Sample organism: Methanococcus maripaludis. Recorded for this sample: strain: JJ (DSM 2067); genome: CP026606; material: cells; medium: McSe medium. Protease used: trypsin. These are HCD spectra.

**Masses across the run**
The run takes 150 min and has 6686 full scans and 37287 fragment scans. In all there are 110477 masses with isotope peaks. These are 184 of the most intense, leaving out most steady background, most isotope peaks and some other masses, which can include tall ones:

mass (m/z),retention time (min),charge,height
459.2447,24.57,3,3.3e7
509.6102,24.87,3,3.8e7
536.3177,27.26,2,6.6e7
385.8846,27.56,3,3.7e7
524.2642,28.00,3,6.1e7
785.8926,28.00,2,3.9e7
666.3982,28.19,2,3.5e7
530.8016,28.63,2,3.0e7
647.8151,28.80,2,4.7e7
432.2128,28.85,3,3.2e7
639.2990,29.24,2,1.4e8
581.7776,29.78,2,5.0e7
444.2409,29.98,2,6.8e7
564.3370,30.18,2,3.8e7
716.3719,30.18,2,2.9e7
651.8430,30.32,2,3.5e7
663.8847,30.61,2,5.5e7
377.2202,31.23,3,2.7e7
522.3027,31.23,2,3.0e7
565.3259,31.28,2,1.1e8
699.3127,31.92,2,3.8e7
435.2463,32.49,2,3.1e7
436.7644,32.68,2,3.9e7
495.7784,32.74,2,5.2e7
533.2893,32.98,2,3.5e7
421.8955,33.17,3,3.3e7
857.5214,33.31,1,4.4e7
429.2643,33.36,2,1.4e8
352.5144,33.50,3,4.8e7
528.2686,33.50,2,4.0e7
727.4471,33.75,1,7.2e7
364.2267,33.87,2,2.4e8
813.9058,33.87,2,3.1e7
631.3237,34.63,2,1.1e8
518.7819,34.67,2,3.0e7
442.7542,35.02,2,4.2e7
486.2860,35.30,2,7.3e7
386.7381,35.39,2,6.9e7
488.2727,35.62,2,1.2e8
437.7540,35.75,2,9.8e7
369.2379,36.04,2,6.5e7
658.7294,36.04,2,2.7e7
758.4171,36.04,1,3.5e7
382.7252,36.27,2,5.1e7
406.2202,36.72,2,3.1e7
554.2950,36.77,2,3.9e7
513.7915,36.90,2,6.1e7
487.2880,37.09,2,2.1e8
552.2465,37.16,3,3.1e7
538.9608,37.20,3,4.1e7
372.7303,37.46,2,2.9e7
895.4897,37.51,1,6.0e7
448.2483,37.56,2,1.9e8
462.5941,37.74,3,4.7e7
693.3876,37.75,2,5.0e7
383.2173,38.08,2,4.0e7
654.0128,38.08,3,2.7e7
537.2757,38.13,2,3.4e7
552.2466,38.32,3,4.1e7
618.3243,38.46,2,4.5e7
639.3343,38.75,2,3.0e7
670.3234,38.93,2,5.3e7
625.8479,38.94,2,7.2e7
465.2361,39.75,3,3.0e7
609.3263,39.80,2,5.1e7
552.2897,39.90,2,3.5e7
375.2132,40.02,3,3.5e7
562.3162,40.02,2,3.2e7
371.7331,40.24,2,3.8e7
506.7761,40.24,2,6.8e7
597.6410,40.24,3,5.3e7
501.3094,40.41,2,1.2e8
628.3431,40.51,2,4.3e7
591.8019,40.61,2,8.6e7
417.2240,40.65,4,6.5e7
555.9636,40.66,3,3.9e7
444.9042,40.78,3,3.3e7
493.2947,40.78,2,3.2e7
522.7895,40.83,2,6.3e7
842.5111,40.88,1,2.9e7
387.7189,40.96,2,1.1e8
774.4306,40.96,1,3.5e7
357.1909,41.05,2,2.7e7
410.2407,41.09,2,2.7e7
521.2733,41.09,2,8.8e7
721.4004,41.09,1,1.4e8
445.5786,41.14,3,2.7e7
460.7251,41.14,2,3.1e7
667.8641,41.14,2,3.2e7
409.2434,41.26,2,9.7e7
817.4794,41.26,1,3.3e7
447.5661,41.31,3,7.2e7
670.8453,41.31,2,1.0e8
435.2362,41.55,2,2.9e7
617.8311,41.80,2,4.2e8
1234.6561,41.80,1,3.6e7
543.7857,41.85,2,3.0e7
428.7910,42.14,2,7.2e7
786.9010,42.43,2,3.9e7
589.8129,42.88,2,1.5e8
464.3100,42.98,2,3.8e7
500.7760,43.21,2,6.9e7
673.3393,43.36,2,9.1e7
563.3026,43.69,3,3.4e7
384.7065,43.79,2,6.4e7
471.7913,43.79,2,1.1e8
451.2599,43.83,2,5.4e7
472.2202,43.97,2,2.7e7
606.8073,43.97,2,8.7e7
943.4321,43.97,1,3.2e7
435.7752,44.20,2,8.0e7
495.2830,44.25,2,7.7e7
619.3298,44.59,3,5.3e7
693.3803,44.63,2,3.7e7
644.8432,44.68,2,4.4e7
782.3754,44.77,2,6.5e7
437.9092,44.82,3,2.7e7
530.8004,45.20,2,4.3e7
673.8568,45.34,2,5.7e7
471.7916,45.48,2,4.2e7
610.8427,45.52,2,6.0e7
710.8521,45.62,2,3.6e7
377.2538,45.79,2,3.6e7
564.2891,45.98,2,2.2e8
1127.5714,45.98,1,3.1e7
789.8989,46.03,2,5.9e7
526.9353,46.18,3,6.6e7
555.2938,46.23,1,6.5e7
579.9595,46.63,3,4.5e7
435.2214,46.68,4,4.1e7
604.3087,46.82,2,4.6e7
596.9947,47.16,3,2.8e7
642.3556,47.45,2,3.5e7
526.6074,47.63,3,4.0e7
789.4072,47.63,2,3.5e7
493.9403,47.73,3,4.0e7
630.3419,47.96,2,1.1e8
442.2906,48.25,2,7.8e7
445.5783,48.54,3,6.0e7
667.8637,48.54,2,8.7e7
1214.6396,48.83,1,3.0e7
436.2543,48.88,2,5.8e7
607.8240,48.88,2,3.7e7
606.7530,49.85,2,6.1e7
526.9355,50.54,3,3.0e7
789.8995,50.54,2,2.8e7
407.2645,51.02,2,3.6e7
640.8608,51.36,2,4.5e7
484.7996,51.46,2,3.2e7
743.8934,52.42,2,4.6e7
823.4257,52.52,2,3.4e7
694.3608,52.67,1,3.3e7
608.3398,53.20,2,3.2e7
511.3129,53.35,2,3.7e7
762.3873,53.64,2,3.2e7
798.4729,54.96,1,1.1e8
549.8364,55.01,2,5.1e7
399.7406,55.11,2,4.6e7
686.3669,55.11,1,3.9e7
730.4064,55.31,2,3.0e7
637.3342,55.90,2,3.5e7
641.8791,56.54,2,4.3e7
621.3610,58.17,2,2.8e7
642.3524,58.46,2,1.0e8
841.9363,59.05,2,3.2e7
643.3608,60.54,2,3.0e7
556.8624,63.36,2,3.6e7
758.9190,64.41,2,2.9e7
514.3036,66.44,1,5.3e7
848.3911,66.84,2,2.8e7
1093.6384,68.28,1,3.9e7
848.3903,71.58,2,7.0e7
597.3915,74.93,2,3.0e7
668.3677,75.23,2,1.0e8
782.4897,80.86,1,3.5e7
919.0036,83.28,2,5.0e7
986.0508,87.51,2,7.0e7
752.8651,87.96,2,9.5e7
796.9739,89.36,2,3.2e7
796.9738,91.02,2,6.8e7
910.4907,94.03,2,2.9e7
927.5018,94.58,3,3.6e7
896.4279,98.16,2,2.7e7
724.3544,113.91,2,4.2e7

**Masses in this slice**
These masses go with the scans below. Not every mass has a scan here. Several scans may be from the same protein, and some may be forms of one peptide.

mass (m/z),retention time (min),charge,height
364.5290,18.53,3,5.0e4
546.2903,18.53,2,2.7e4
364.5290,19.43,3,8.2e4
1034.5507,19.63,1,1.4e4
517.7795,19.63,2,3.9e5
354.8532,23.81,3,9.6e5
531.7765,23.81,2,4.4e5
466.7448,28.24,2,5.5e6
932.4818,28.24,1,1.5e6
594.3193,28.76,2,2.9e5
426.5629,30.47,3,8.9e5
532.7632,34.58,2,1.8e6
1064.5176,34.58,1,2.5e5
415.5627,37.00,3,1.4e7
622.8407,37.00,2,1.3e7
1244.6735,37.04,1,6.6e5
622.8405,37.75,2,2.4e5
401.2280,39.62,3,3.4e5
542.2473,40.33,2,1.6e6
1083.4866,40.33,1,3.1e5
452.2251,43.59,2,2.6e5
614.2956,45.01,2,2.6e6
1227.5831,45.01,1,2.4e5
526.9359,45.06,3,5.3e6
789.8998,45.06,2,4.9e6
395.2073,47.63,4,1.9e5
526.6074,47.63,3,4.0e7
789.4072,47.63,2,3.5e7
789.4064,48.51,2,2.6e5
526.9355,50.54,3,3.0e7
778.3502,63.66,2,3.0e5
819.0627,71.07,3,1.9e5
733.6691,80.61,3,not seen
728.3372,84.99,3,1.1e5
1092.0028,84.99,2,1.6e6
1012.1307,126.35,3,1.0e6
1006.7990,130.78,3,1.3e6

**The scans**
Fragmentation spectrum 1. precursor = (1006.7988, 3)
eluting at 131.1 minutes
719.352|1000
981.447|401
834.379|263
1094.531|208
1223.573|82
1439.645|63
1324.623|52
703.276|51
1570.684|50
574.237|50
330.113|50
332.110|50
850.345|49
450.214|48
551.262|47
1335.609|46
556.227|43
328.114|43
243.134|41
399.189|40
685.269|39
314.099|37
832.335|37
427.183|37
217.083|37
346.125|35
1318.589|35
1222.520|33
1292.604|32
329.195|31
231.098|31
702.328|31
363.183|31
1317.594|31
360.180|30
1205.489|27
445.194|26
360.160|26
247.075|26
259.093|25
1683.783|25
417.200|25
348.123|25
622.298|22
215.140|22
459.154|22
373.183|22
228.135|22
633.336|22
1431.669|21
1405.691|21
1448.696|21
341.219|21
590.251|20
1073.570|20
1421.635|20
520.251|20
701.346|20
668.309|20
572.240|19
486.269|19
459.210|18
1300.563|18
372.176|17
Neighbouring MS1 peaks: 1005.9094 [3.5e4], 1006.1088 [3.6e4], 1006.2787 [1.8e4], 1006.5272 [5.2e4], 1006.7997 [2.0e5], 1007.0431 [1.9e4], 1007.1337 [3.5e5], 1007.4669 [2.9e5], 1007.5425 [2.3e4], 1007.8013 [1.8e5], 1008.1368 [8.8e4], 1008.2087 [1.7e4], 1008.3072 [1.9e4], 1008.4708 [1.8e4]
Rank 1: no confident match

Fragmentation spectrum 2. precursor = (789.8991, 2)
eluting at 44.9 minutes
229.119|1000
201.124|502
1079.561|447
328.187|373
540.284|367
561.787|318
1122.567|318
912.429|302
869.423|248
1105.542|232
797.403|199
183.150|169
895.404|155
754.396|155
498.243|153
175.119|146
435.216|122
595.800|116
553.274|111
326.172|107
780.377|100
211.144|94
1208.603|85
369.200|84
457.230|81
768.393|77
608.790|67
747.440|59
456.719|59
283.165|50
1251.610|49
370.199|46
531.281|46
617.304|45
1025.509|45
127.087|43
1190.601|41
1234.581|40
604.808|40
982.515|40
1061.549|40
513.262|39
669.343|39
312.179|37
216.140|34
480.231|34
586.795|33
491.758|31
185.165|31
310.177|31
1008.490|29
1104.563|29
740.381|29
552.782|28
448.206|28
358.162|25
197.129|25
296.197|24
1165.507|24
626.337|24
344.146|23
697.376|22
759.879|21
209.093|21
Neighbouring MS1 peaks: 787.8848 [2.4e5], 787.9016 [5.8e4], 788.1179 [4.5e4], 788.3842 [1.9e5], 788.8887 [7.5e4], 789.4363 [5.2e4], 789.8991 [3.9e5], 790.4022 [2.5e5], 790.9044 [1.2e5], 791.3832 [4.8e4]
Rank 1: unknown

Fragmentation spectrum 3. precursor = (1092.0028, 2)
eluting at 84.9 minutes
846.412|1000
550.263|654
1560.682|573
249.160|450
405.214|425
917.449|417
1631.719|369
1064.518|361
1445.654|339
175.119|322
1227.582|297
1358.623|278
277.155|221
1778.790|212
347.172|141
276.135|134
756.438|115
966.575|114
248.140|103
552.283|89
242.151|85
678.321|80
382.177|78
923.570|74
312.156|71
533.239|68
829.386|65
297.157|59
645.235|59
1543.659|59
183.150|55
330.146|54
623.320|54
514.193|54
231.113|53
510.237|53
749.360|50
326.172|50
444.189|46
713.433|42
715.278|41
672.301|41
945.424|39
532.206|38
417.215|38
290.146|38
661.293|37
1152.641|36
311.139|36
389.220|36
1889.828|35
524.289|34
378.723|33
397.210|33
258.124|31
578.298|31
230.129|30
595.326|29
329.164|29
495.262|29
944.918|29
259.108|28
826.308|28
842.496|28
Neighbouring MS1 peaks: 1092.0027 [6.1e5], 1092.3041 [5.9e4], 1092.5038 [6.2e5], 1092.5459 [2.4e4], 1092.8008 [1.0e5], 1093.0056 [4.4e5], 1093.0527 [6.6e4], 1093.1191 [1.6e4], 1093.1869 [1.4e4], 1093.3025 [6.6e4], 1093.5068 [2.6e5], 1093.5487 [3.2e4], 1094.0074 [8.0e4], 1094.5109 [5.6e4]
Rank 1: YIQFADSMYFAPAQPYDR (0.99)
Fragment ions: 175.119 is y1, 242.151 is IQ internal, 248.140 is QF-CO internal, 249.160 is a2, 276.135 is QF internal, 277.155 is b2, 290.146 is y2, 297.157 is PAQ internal, 311.139 is YF internal, 347.172 is QFA internal, 382.177 is YFA internal, 389.220 is IQF internal, 405.214 is b3, 524.289 is a4, 533.239 is y4-NH3, 550.263 is y4, 552.283 is b4, 595.326 is a5, 623.320 is b5, 661.293 is y5-NH3, 672.301 is PAQPYD internal, 678.321 is y5, 749.360 is y6, 829.386 is y7-NH3, 846.412 is y7, 917.449 is y8, 944.918 is y16-H2O(2+), 945.424 is y16-H2O(2+) iso1, 1064.518 is y9, 1227.582 is y10, 1358.623 is y11, 1445.654 is y12, 1543.659 is y13-NH3, 1560.682 is y13, 1631.719 is y14, 1778.790 is y15, 1889.828 is y16-NH3

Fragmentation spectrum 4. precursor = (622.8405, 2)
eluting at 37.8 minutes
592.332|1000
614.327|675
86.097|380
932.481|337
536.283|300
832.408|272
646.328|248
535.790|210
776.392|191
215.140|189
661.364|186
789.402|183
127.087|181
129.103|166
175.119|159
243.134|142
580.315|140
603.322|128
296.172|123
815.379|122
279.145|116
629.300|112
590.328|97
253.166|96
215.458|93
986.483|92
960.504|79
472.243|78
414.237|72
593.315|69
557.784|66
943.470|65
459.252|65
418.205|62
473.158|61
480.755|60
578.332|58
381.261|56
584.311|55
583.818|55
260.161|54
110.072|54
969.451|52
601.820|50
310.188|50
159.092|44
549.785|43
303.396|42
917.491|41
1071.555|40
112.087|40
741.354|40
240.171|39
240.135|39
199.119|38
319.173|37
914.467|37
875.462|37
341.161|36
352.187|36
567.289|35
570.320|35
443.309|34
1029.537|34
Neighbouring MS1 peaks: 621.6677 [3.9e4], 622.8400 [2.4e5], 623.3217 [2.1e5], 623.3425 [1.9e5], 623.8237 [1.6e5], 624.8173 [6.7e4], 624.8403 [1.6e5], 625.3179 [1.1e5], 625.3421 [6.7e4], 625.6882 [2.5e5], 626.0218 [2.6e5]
Rank 1: (+43.01)-LRGVDAGTLSGR (0.85)
Fragment ions: 86.097 is L/I immonium, 112.087 is R-NH3 immonium, 129.103 is a1, 175.119 is y1, 296.172 is b2-NH3, 319.173 is y3, 535.790 is b11(2+), 536.283 is y11-NH3(2+), 567.289 is b5-NH3, 584.311 is b5, 590.328 is y6, 614.327 is precursor-NH3(2+), 661.364 is y7, 776.392 is y8, 875.462 is y9, 914.467 is y10-H2O, 932.481 is y10, 1071.555 is y11-NH3

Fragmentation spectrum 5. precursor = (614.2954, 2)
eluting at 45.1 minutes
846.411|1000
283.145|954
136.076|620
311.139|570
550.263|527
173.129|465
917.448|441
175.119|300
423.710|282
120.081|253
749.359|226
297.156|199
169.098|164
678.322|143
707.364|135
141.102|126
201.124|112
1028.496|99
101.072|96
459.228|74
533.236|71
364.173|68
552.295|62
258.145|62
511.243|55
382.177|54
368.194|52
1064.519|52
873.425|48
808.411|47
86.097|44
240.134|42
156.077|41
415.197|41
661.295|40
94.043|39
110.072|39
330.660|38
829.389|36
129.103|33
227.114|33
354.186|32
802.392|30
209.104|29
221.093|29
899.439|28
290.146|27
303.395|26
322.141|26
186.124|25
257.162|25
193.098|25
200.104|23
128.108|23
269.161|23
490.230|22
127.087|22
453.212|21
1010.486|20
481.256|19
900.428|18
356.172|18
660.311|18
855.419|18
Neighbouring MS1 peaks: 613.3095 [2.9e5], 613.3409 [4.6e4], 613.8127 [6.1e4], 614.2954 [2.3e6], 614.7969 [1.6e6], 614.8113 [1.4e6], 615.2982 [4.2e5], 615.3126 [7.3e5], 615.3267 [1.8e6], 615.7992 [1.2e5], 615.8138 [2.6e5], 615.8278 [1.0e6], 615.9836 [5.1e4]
Against scan 3, this peptide measures about 955.41 Da lighter. The peaks in common include scan 3's y1, y2, y6, y7, y8 and y9.
Rank 1: YFAPAQPYDR (0.99)
Fragment ions: 101.072 is Q immonium, 120.081 is F immonium, 136.076 is Y immonium, 141.102 is AP-CO internal, 169.098 is AP internal, 175.119 is y1, 200.104 is AQ internal, 240.134 is APA internal, 283.145 is a2, 290.146 is y2, 297.156 is PAQ internal, 311.139 is b2, 330.660 is y5-H2O(2+), 354.186 is a3, 368.194 is APAQ internal, 382.177 is b3, 415.197 is y7-NH3(2+), 423.710 is y7(2+), 453.212 is y3, 459.228 is y8(2+), 533.236 is y4-NH3, 550.263 is b5, 660.311 is b6-H2O, 661.295 is b6-NH3, 678.322 is b6, 749.359 is y6, 829.389 is y7-NH3, 846.411 is y7, 899.439 is y8-H2O, 900.428 is y8-NH3, 917.448 is y8, 1064.519 is y9

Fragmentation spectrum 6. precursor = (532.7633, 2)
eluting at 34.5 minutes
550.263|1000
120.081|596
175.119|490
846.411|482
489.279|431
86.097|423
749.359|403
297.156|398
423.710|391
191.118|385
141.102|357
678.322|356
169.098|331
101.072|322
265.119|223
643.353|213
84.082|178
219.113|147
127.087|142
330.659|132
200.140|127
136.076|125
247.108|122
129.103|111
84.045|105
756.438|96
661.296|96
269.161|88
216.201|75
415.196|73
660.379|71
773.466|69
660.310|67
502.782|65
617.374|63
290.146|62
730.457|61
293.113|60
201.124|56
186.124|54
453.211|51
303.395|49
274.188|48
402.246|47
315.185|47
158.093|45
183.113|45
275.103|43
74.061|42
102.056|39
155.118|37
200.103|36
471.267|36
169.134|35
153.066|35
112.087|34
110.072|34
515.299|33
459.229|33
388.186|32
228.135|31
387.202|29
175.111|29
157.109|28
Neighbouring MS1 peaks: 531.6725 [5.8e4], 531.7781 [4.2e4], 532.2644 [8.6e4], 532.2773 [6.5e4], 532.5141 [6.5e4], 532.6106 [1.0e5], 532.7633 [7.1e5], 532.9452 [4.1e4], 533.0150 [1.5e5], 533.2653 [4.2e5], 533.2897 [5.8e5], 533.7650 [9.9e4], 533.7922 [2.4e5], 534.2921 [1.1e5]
Relative to scan 5, this peptide measures about 163.06 Da lighter. Recurring here: scan 5's y1, y2, y3, y6, y7, y7(2+) and y8(2+). Shifted by that mass: that scan's b3 to 219.113 (b2 here), b5 to 387.202 (b4 here).
Rank 1: FAPAQPYDR (0.99)
Fragment ions: 84.045 is Q-NH3 immonium, 101.072 is Q immonium, 112.087 is R-NH3 immonium, 120.081 is F immonium, 136.076 is Y immonium, 141.102 is AP-CO internal, 157.109 is y1-H2O, 158.093 is y1-NH3, 169.098 is AP internal, 175.119 is y1, 191.118 is a2, 200.103 is AQ internal, 219.113 is b2, 290.146 is y2, 297.156 is PAQ internal, 330.659 is y5-H2O(2+), 387.202 is b4, 415.196 is y7-NH3(2+), 423.710 is y7(2+), 453.211 is y3, 459.229 is y8(2+), 550.263 is y4, 660.310 is y5-H2O, 661.296 is y5-NH3, 678.322 is y5, 749.359 is y6, 846.411 is y7

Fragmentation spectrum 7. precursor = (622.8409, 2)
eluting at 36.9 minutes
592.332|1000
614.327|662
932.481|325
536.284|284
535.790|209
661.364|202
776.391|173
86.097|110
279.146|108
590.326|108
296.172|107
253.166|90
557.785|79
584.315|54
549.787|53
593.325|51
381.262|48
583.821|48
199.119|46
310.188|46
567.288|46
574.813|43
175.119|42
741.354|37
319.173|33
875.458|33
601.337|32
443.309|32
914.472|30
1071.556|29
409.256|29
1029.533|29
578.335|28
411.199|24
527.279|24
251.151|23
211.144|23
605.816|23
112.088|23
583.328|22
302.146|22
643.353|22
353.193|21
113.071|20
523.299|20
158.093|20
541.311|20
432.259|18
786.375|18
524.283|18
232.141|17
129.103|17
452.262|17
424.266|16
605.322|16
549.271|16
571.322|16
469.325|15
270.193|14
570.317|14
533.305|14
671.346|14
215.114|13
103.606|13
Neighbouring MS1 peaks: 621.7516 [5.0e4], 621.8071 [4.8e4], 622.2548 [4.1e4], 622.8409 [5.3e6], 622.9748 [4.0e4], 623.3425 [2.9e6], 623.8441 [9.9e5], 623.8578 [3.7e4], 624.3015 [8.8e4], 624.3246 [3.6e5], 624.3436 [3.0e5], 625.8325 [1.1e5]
The same precursor as scan 4. Recurring here: scan 4's b5, y1, y3, y6, y7, y8, y9 and y10.
Rank 1: (+43.01)-LRGVDAGTLSGR (0.90)
Fragment ions: 86.097 is L/I immonium, 112.088 is R-NH3 immonium, 129.103 is a1, 158.093 is y1-NH3, 175.119 is y1, 215.114 is y2-NH3, 232.141 is y2, 296.172 is b2-NH3, 302.146 is y3-NH3, 319.173 is y3, 353.193 is b3-NH3, 432.259 is y4, 452.262 is b4-NH3, 533.305 is y5, 536.284 is y11-NH3(2+), 567.288 is b5-NH3, 584.315 is b5, 590.326 is y6, 614.327 is precursor-NH3(2+), 643.353 is y7-H2O, 661.364 is y7, 776.391 is y8, 875.458 is y9, 914.472 is y10-H2O, 932.481 is y10, 1071.556 is y11-NH3

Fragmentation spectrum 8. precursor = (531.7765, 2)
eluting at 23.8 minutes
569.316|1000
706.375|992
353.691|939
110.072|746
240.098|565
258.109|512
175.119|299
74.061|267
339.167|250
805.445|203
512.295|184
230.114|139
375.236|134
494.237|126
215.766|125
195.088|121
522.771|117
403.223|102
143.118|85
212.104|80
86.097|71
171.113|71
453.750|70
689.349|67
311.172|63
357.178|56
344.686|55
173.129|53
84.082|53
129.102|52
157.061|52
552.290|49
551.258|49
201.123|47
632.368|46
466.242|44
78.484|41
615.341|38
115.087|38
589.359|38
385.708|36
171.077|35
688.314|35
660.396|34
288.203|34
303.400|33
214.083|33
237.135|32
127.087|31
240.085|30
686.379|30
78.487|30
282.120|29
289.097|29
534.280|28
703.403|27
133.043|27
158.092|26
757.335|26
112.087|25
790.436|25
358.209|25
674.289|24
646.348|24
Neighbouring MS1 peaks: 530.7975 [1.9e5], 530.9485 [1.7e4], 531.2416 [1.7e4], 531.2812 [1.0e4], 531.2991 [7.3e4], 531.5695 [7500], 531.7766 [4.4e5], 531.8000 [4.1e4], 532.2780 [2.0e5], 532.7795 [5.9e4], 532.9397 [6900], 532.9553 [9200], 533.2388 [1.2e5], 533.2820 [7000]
Rank 1: (+27.99)-GATVHGHSLR (0.90)
Fragment ions: 74.061 is T immonium, 86.097 is L/I immonium, 110.072 is H immonium, 112.087 is R-NH3 immonium, 157.061 is b2, 158.092 is y1-NH3, 173.129 is TV-CO internal, 175.119 is y1, 195.088 is HG internal, 201.123 is TV internal, 230.114 is a3, 237.135 is VH internal, 240.098 is b3-H2O, 258.109 is b3, 282.120 is GHS internal, 288.203 is y2, 339.167 is b4-H2O, 344.686 is y6-H2O(2+), 353.691 is y6(2+), 357.178 is b4, 358.209 is y3-NH3, 375.236 is y3, 403.223 is y7(2+), 453.750 is y8(2+), 466.242 is a5, 494.237 is b5, 512.295 is y4, 522.771 is precursor-H2O(2+), 551.258 is b6, 552.290 is y5-NH3, 569.316 is y5, 688.314 is b7, 689.349 is y6-NH3, 706.375 is y6, 757.335 is b8-H2O, 805.445 is y7

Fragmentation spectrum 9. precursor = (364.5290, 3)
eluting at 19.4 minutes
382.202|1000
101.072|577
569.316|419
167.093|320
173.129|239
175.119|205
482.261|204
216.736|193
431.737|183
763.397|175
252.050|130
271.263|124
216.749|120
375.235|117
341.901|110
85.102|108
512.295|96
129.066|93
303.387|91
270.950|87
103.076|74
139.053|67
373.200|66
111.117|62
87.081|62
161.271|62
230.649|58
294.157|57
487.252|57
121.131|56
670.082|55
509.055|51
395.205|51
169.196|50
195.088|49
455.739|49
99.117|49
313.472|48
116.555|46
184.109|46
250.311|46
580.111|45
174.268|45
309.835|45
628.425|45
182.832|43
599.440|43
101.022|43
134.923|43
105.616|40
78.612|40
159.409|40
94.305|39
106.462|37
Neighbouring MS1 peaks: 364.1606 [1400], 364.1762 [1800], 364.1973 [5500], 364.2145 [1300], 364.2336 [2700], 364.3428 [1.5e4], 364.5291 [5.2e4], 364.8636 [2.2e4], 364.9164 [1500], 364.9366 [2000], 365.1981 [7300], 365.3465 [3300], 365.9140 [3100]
Relative to scan 8, the neutral mass is about 29.03 Da heavier. The peaks in common include scan 8's y1, y3, y4 and y5.
Rank 1: GATVH(+57.02)GHSLR (0.75)
Fragment ions: 101.072 is a2, 129.066 is b2, 167.093 is GH-CO internal, 175.119 is y1, 195.088 is GH internal, 294.157 is VH(+57.02) internal, 373.200 is y6-H2O(2+), 375.235 is y3, 382.202 is y6(2+), 395.205 is TVH(+57.02) internal, 431.737 is y7(2+), 482.261 is y8(2+), 512.295 is y4, 569.316 is y5, 763.397 is y6

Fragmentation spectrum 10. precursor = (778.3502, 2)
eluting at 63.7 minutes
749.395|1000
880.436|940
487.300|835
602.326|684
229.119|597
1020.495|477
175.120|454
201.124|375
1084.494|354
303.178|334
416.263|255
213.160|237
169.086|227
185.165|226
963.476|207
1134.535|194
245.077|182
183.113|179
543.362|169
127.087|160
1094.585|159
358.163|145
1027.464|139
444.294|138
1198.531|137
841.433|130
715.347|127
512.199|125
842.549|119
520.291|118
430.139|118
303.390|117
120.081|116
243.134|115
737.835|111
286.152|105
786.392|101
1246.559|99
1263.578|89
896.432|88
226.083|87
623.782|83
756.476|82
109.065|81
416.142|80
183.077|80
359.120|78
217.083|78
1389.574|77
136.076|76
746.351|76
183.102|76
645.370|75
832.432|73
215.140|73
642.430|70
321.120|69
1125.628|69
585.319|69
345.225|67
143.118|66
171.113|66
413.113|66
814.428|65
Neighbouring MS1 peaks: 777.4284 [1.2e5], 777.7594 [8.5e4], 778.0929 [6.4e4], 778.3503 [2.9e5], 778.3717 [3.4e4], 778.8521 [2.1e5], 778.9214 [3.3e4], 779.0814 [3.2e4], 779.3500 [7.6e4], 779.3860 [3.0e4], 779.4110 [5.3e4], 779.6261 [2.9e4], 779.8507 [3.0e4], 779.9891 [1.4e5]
Rank 1: LDENGM(+15.99)MFDALQR (0.70); or LDENGMM(+15.99)FDALQR (0.30)
The fragments leave the site open.
Fragment ions, assuming the first: 120.081 is F immonium, 175.120 is y1, 201.124 is a2, 217.083 is DE-CO internal, 229.119 is b2, 245.077 is DE internal, 286.152 is y2-NH3, 303.178 is y2, 358.163 is b3, 359.120 is DEN internal, 416.142 is DENG internal, 416.263 is y3, 487.300 is y4, 512.199 is b5-NH3, 602.326 is y5, 746.351 is precursor-CH4SO(2+), 749.395 is y6, 880.436 is y7, 963.476 is y8-CH4SO, 1020.495 is y9-CH4SO, 1027.464 is y8, 1084.494 is y9, 1134.535 is y10-CH4SO, 1198.531 is y10, 1263.578 is y11-CH4SO

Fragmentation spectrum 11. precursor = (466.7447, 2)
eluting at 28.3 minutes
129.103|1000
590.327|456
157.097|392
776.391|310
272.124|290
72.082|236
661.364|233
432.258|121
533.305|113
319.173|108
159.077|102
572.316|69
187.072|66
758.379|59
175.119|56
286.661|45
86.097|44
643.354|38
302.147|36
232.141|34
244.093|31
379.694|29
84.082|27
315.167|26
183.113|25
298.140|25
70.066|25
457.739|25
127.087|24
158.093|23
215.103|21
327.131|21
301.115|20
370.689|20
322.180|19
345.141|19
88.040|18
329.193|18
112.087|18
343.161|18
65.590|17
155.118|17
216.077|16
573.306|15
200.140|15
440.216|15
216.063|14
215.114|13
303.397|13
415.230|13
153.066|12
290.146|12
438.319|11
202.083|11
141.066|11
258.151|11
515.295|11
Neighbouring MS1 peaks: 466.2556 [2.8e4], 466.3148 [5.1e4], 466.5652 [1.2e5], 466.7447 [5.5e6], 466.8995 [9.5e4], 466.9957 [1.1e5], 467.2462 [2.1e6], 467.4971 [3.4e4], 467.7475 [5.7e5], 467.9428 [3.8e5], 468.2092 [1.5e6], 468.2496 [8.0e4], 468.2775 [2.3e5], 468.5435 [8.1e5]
Relative to scan 4, this peptide measures about 312.19 Da lighter. The peaks in common include that scan's y1, y3, y6, y7 and y8. Shifted by that mass: scan 4's b5 to 272.124 (b3 here).
Rank 1: GVDAGTLSGR (0.99)
Fragment ions: 72.082 is V immonium, 86.097 is L/I immonium, 88.040 is D immonium, 112.087 is R-NH3 immonium, 129.103 is a2, 141.066 is GT-H2O internal, 157.097 is b2, 158.093 is y1-NH3, 159.077 is GT internal, 175.119 is y1, 187.072 is DA internal, 215.103 is VD internal, 215.114 is y2-NH3, 232.141 is y2, 244.093 is DAG internal, 258.151 is y5-H2O(2+), 272.124 is b3, 286.661 is y6-H2O(2+), 302.147 is y3-NH3, 315.167 is a4, 319.173 is y3, 322.180 is y7-H2O(2+), 343.161 is b4, 345.141 is DAGT internal, 379.694 is y8-H2O(2+), 415.230 is y4-NH3, 432.258 is y4, 457.739 is precursor-H2O(2+), 515.295 is y5-H2O, 533.305 is y5, 572.316 is y6-H2O, 573.306 is y6-NH3, 590.327 is y6, 643.354 is y7-H2O, 661.364 is y7, 776.391 is y8

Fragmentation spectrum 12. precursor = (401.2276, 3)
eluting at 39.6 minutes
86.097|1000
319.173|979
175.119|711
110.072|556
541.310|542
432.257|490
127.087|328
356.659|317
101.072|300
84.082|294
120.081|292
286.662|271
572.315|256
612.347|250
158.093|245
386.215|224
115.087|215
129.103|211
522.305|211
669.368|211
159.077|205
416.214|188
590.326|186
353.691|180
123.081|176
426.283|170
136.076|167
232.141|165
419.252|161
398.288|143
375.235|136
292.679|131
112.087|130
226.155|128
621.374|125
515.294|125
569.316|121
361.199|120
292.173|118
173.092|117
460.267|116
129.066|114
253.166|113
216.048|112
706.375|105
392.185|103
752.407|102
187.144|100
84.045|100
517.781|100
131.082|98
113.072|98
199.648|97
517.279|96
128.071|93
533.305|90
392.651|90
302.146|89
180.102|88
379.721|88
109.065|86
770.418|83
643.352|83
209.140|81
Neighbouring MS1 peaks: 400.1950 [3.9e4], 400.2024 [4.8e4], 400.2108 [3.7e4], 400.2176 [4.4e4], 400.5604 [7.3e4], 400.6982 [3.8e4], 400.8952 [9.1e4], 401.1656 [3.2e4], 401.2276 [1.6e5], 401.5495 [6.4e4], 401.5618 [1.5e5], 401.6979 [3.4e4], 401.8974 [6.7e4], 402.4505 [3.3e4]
Compared with scan 4, this peptide measures about 43.01 Da lighter. Shared peaks include scan 4's y1, y3 and y6. Shifted by that mass: that scan's b5 to 541.310.
Rank 1: LRGVDAGTLSGR (0.99)
Fragment ions: 86.097 is L/I immonium, 101.072 is AG-CO internal, 112.087 is R-NH3 immonium, 127.087 is b2-NH3(2+), 129.066 is AG internal, 131.082 is GT-CO internal, 158.093 is y1-NH3, 159.077 is GT internal, 175.119 is y1, 232.141 is y2, 253.166 is b2-NH3, 286.662 is y6-H2O(2+), 302.146 is y3-NH3, 319.173 is y3, 398.288 is a4, 426.283 is b4, 432.257 is y4, 515.294 is y5-H2O, 533.305 is y5, 541.310 is b5, 572.315 is y6-H2O, 590.326 is y6, 612.347 is b6, 643.352 is y7-H2O, 669.368 is b7, 752.407 is b8-H2O, 770.418 is b8

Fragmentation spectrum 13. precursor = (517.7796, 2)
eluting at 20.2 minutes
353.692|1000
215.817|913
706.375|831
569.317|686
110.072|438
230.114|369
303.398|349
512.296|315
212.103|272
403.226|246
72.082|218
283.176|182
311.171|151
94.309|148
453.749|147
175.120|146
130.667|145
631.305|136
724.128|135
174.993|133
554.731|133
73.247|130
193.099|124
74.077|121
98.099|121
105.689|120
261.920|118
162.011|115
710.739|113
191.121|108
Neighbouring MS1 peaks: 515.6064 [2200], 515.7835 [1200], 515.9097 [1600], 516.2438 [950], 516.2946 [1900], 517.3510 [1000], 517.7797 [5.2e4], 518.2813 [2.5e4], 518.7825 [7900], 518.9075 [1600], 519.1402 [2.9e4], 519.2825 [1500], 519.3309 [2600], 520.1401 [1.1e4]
Relative to scan 8, this peptide measures about 27.99 Da lighter. Shared peaks include that scan's y1, y4, y5, y6, y6(2+), y7(2+) and y8(2+). Moved by the same mass: that scan's b3 to 230.114.
Rank 1: GATVHGHSLR (0.95)
Fragment ions: 72.082 is V immonium, 110.072 is H immonium, 175.120 is y1, 212.103 is b3-H2O, 230.114 is b3, 311.171 is b4-H2O, 353.692 is y6(2+), 403.226 is y7(2+), 453.749 is y8(2+), 512.296 is y4, 569.317 is y5, 706.375 is y6

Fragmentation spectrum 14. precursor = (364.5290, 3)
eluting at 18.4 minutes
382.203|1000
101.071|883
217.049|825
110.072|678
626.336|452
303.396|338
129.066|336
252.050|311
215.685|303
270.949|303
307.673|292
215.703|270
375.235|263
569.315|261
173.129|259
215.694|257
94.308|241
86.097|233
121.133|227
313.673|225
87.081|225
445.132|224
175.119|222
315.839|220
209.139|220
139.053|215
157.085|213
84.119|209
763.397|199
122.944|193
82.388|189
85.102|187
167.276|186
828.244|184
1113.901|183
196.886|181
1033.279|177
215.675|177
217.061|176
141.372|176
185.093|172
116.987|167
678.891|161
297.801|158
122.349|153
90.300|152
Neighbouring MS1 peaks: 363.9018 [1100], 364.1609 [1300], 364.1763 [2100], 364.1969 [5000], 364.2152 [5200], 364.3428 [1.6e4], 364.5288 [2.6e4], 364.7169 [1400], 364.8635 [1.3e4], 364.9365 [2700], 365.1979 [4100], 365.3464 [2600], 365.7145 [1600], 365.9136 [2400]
Compared with scan 13, this peptide measures about 57.02 Da heavier. The peaks in common include scan 13's y1. Shifted by that mass, divided by the ion's charge: scan 13's y4 to 569.315, y5 to 626.336, y6 to 763.397, y6(2+) to 382.203.
Rank 1: GATVHGH(+57.02)SLR (0.90)
Fragment ions: 86.097 is L/I immonium, 101.071 is a2, 110.072 is H immonium, 129.066 is b2, 175.119 is y1, 313.673 is y5(2+), 375.235 is y3, 382.203 is y6(2+), 569.315 is y4, 626.336 is y5, 763.397 is y6

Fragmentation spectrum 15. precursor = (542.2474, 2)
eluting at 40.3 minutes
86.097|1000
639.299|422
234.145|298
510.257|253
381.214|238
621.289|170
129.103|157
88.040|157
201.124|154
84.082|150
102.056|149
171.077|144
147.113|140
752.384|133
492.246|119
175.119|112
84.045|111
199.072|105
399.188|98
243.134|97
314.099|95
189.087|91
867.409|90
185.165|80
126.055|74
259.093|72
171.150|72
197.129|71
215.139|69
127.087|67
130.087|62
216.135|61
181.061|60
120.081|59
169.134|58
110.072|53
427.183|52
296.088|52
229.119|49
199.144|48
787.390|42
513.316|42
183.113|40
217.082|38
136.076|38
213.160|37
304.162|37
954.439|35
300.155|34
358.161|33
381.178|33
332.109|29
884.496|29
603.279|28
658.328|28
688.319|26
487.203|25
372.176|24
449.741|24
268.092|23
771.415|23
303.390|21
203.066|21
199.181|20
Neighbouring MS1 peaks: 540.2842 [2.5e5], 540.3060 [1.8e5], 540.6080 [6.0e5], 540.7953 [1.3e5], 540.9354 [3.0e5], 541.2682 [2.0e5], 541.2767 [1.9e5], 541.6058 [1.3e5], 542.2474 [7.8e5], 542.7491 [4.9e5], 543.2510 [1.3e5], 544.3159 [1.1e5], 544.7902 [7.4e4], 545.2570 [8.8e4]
Rank 1: ESDLEEFSK (0.99)
Fragment ions: 84.045 is E-H2O immonium, 84.082 is K-NH3 immonium, 86.097 is L/I immonium, 88.040 is D immonium, 102.056 is a1, 120.081 is F immonium, 129.103 is y1-H2O, 130.087 is y1-NH3, 147.113 is y1, 189.087 is a2, 199.072 is b2-H2O, 201.124 is DL-CO internal, 203.066 is SD internal, 215.139 is LE-CO internal, 216.135 is y2-H2O, 217.082 is b2, 229.119 is DL internal, 234.145 is y2, 243.134 is LE internal, 259.093 is EE internal, 314.099 is b3-H2O, 332.109 is b3, 358.161 is DLE internal, 372.176 is LEE internal, 381.214 is y3, 427.183 is b4-H2O, 487.203 is DLEE internal, 492.246 is y4-H2O, 510.257 is y4, 621.289 is y5-H2O, 639.299 is y5, 752.384 is y6, 867.409 is y7, 954.439 is y8

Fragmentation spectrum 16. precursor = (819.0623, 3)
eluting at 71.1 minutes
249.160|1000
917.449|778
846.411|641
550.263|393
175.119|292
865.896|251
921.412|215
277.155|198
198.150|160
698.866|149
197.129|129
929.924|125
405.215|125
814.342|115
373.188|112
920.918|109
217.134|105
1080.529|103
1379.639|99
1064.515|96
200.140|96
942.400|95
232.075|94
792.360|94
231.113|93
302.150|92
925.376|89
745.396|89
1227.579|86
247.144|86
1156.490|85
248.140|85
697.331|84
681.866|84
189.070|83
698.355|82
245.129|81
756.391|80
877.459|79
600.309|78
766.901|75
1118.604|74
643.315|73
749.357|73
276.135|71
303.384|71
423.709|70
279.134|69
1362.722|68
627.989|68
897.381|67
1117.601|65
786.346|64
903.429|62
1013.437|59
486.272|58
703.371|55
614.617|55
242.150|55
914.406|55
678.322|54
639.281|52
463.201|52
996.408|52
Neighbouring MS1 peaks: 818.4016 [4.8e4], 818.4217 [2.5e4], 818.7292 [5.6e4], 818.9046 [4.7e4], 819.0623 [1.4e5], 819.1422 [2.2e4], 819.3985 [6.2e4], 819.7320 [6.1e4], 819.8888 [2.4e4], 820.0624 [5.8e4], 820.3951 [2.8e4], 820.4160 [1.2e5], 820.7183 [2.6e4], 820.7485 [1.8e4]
Rank 1: VRYIQFADSM(+15.99)YFAPAQPYDR isolated at M+1 (0.90)
Fragment ions: 175.119 is y1, 405.215 is YIQ internal, 423.709 is y7(2+), 550.263 is y4, 678.322 is y5, 749.357 is y6, 846.411 is y7, 917.449 is y8, 1064.515 is y9, 1227.579 is b10

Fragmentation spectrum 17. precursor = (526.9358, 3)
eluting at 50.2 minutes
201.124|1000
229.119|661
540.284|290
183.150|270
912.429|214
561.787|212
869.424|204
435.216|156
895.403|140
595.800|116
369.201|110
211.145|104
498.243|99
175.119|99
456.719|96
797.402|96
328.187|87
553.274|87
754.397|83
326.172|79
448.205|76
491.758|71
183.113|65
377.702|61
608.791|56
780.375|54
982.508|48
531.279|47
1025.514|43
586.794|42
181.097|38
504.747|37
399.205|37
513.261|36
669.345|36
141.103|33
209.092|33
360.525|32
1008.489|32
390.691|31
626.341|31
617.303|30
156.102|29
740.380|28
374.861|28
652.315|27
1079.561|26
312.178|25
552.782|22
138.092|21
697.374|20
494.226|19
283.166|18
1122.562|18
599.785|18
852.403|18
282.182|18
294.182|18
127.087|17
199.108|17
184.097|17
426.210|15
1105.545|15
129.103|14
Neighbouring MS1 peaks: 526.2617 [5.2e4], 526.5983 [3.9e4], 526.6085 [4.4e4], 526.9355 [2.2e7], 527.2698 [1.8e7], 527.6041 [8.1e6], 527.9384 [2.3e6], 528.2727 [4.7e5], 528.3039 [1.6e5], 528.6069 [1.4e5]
Rank 1: unassigned

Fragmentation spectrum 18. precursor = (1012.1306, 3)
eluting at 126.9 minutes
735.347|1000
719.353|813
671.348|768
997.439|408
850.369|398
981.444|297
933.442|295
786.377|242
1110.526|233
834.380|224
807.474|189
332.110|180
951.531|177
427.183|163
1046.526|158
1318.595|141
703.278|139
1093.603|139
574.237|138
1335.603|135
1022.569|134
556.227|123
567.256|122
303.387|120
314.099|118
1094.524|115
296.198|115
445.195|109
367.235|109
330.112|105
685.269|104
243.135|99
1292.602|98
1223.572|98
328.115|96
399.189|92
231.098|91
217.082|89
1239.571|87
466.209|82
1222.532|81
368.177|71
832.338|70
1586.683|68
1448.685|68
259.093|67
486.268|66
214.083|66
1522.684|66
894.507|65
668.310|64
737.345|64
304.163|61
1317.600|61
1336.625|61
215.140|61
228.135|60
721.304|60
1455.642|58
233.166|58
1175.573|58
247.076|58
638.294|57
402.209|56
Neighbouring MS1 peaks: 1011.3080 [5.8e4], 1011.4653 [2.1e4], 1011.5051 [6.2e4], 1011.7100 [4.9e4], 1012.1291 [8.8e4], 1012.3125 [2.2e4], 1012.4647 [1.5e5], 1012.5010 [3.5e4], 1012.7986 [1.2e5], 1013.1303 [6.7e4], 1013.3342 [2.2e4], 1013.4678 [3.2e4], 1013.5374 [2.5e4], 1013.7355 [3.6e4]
Rank 1: unidentified

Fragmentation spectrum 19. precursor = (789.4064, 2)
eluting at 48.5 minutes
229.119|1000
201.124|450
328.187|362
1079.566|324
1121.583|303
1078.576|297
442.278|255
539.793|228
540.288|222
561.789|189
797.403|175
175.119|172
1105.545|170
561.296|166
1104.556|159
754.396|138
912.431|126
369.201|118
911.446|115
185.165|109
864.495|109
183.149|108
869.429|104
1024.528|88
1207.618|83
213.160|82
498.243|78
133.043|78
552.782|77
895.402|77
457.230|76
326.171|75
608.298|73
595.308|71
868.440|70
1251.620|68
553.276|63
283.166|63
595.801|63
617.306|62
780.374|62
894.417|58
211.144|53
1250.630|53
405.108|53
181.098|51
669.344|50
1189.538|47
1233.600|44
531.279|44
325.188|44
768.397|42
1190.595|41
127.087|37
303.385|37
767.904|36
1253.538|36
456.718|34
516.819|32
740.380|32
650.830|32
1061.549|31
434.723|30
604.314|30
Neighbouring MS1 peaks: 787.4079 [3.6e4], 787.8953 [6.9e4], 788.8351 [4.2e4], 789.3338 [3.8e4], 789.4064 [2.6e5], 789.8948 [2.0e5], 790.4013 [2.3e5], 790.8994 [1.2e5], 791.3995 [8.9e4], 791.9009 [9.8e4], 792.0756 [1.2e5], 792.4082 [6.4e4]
Rank 1: DLVEPLNGAK(+43.01)EGHR (0.90)
Fragment ions: 175.119 is y1, 183.149 is PL-CO internal, 185.165 is LV-CO internal, 201.124 is a2, 211.144 is PL internal, 213.160 is LV internal, 229.119 is b2, 325.188 is PLN internal, 326.171 is VEP internal, 328.187 is b3, 369.201 is y3, 457.230 is b4, 498.243 is y4, 552.782 is y10-NH3(2+), 561.296 is y10(2+), 617.306 is y11-NH3(2+), 669.344 is y5, 740.380 is y6, 780.374 is y7-NH3, 797.403 is y7, 894.417 is y8-NH3, 911.446 is y8, 1024.528 is y9, 1104.556 is y10-NH3, 1121.583 is y10, 1233.600 is y11-NH3, 1250.630 is y11

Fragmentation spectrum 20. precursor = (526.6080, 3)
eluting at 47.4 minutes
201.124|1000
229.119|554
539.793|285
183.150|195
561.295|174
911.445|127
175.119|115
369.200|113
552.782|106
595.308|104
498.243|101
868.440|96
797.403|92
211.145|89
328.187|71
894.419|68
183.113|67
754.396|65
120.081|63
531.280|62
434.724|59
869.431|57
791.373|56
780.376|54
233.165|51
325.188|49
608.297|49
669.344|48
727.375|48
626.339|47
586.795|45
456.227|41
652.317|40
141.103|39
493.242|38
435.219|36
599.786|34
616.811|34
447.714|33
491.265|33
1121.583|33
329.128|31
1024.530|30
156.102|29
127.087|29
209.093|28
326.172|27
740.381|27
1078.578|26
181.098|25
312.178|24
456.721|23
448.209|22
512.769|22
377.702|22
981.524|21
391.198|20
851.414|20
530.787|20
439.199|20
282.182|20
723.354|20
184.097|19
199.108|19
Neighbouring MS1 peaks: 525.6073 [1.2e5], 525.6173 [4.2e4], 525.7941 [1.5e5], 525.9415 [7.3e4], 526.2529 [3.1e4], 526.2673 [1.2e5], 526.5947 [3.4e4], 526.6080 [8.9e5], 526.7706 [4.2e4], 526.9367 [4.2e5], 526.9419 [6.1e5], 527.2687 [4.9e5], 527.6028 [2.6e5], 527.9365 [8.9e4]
Same neutral mass as scan 19, in a different charge state. Shared peaks include that scan's y4, y5, y6, y7, y8, y9, y10 and y10(2+).
Rank 1: DLVEPLNGAK(+43.01)EGHR (0.90)
Fragment ions: 175.119 is y1, 183.150 is PL-CO internal, 201.124 is a2, 211.145 is PL internal, 229.119 is b2, 312.178 is y2, 325.188 is PLN internal, 326.172 is y5-H2O(2+), 328.187 is b3, 369.200 is y3, 447.714 is y8-NH3(2+), 456.227 is y8(2+), 498.243 is y4, 512.769 is y9(2+), 552.782 is y10-NH3(2+), 561.295 is y10(2+), 616.811 is y11-H2O(2+), 652.317 is y5-NH3, 669.344 is y5, 723.354 is y6-NH3, 740.381 is y6, 780.376 is y7-NH3, 797.403 is y7, 894.419 is y8-NH3, 911.445 is y8, 1024.530 is y9, 1121.583 is y10

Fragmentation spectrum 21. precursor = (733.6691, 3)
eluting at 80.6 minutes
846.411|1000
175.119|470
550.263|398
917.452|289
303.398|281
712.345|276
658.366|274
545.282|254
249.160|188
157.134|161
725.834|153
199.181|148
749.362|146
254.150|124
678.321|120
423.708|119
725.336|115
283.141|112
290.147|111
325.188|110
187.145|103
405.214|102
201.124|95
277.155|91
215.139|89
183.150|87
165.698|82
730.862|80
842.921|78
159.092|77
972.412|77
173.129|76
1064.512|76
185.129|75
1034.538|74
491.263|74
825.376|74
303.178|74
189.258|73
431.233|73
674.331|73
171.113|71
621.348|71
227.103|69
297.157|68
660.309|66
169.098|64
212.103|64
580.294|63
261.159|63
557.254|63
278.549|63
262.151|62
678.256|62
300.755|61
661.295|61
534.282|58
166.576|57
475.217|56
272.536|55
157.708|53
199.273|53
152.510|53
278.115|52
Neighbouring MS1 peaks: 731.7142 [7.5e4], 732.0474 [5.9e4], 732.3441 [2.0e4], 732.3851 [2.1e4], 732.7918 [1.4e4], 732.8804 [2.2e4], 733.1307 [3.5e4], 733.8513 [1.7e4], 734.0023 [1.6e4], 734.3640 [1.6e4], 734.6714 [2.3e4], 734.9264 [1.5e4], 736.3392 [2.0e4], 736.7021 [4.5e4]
Compared with scan 3, the neutral mass is about 15.99 Da heavier. Recurring here: that scan's y1, y2, y4, y5, y6, y7, y8 and y9.
Rank 1: YIQFADSM(+15.99)YFAPAQPYDR (0.99)
Fragment ions: 169.098 is AP internal, 175.119 is y1, 249.160 is a2, 277.155 is b2, 290.147 is y2, 297.157 is PAQ internal, 405.214 is b3, 423.708 is y7(2+), 550.263 is y4, 660.309 is y5-H2O, 661.295 is y5-NH3, 678.321 is y5, 749.362 is y6, 825.376 is b7, 846.411 is y7, 917.452 is y8, 972.412 is b8, 1064.512 is y9

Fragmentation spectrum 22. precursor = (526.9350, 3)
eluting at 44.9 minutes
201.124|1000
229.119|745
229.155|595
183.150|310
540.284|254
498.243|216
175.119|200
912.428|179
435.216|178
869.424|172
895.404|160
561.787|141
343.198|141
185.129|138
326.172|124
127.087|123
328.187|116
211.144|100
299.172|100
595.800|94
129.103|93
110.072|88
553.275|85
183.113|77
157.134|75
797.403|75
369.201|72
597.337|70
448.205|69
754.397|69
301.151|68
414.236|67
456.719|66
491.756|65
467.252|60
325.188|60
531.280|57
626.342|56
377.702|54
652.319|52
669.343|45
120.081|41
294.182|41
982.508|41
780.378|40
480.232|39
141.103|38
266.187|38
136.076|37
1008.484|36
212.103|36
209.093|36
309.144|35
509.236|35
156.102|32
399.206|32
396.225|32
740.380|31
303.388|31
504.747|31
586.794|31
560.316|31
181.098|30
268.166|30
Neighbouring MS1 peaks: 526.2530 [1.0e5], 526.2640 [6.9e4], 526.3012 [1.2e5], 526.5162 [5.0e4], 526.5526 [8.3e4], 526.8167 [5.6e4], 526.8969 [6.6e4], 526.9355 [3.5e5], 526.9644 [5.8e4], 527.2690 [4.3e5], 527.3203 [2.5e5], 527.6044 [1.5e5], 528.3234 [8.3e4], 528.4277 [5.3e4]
Rank 1: no peptide assigned

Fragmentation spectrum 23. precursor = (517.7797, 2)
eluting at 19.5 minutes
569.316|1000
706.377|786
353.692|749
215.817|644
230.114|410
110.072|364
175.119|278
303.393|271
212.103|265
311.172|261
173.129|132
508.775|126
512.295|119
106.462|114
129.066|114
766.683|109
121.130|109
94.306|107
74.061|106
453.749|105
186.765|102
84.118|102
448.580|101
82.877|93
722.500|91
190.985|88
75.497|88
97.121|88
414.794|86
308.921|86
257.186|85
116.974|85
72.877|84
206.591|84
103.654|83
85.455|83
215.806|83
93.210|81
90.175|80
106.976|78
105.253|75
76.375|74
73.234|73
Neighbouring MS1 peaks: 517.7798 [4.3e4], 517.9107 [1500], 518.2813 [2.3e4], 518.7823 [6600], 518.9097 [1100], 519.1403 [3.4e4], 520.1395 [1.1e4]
The same precursor as scan 13. The peaks in common include scan 13's b3, y1, y4, y5, y6, y6(2+) and y8(2+).
Rank 1: GATVHGHSLR (0.95)
Fragment ions: 74.061 is T immonium, 110.072 is H immonium, 129.066 is b2, 175.119 is y1, 212.103 is b3-H2O, 230.114 is b3, 311.172 is b4-H2O, 353.692 is y6(2+), 453.749 is y8(2+), 508.775 is precursor-H2O(2+), 512.295 is y4, 569.316 is y5, 706.377 is y6

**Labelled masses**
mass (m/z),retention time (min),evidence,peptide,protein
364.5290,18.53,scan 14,GATVHGH(+57.02)SLR,mcrG
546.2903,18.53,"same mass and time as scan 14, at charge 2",GATVHGH(+57.02)SLR,mcrG
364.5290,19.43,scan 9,GATVH(+57.02)GHSLR (uncertain),"mcrG, if the peptide is right"
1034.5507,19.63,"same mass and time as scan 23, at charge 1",GATVHGHSLR,mcrG
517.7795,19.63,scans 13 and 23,GATVHGHSLR,mcrG
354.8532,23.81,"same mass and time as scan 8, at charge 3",(+27.99)-GATVHGHSLR,mcrG
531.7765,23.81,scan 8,(+27.99)-GATVHGHSLR,mcrG
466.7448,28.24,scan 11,GVDAGTLSGR,mcrG
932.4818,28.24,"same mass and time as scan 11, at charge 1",GVDAGTLSGR,mcrG
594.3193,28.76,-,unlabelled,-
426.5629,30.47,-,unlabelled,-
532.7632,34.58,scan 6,FAPAQPYDR,mcrG
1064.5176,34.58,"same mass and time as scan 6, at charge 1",FAPAQPYDR,mcrG
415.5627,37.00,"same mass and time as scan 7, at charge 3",(+43.01)-LRGVDAGTLSGR,mcrG
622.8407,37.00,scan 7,(+43.01)-LRGVDAGTLSGR,mcrG
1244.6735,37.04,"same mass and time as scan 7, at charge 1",(+43.01)-LRGVDAGTLSGR,mcrG
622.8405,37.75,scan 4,(+43.01)-LRGVDAGTLSGR,mcrG
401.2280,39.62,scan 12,LRGVDAGTLSGR,mcrG
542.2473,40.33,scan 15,ESDLEEFSK,mcrG
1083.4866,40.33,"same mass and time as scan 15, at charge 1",ESDLEEFSK,mcrG
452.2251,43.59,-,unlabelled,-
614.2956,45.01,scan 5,YFAPAQPYDR,mcrG
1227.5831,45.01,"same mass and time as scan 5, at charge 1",YFAPAQPYDR,mcrG
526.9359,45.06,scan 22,unlabelled,-
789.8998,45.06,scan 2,unlabelled,-
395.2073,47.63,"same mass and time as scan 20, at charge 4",DLVEPLNGAK(+43.01)EGHR,mcrG
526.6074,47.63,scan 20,DLVEPLNGAK(+43.01)EGHR,mcrG
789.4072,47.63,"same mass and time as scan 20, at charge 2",DLVEPLNGAK(+43.01)EGHR,mcrG
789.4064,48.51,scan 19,DLVEPLNGAK(+43.01)EGHR,mcrG
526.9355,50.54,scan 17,unlabelled,-
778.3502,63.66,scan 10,LDENGM(+15.99)MFDALQR (site uncertain),mcrG
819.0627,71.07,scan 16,VRYIQFADSM(+15.99)YFAPAQPYDR isolated at M+1,mcrG
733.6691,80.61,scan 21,YIQFADSM(+15.99)YFAPAQPYDR,mcrG
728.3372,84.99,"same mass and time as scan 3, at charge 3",YIQFADSMYFAPAQPYDR,mcrG
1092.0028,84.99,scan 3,YIQFADSMYFAPAQPYDR,mcrG
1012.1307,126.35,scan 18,unlabelled,-
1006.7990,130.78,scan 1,unlabelled,-

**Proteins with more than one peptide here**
- Scans 3, 4, 5, 6, 7, 8, 10, 11, 12, 13, 14, 15, 16, 19, 20, 21 and 23: 10 peptides of Methyl-coenzyme M reductase subunit gamma (mcrG, A0A2L1CBG2). These scans cover residues 71-104, 112-123, 130-138 and 156-178 of its 260 residues. Scan 9 may belong here too.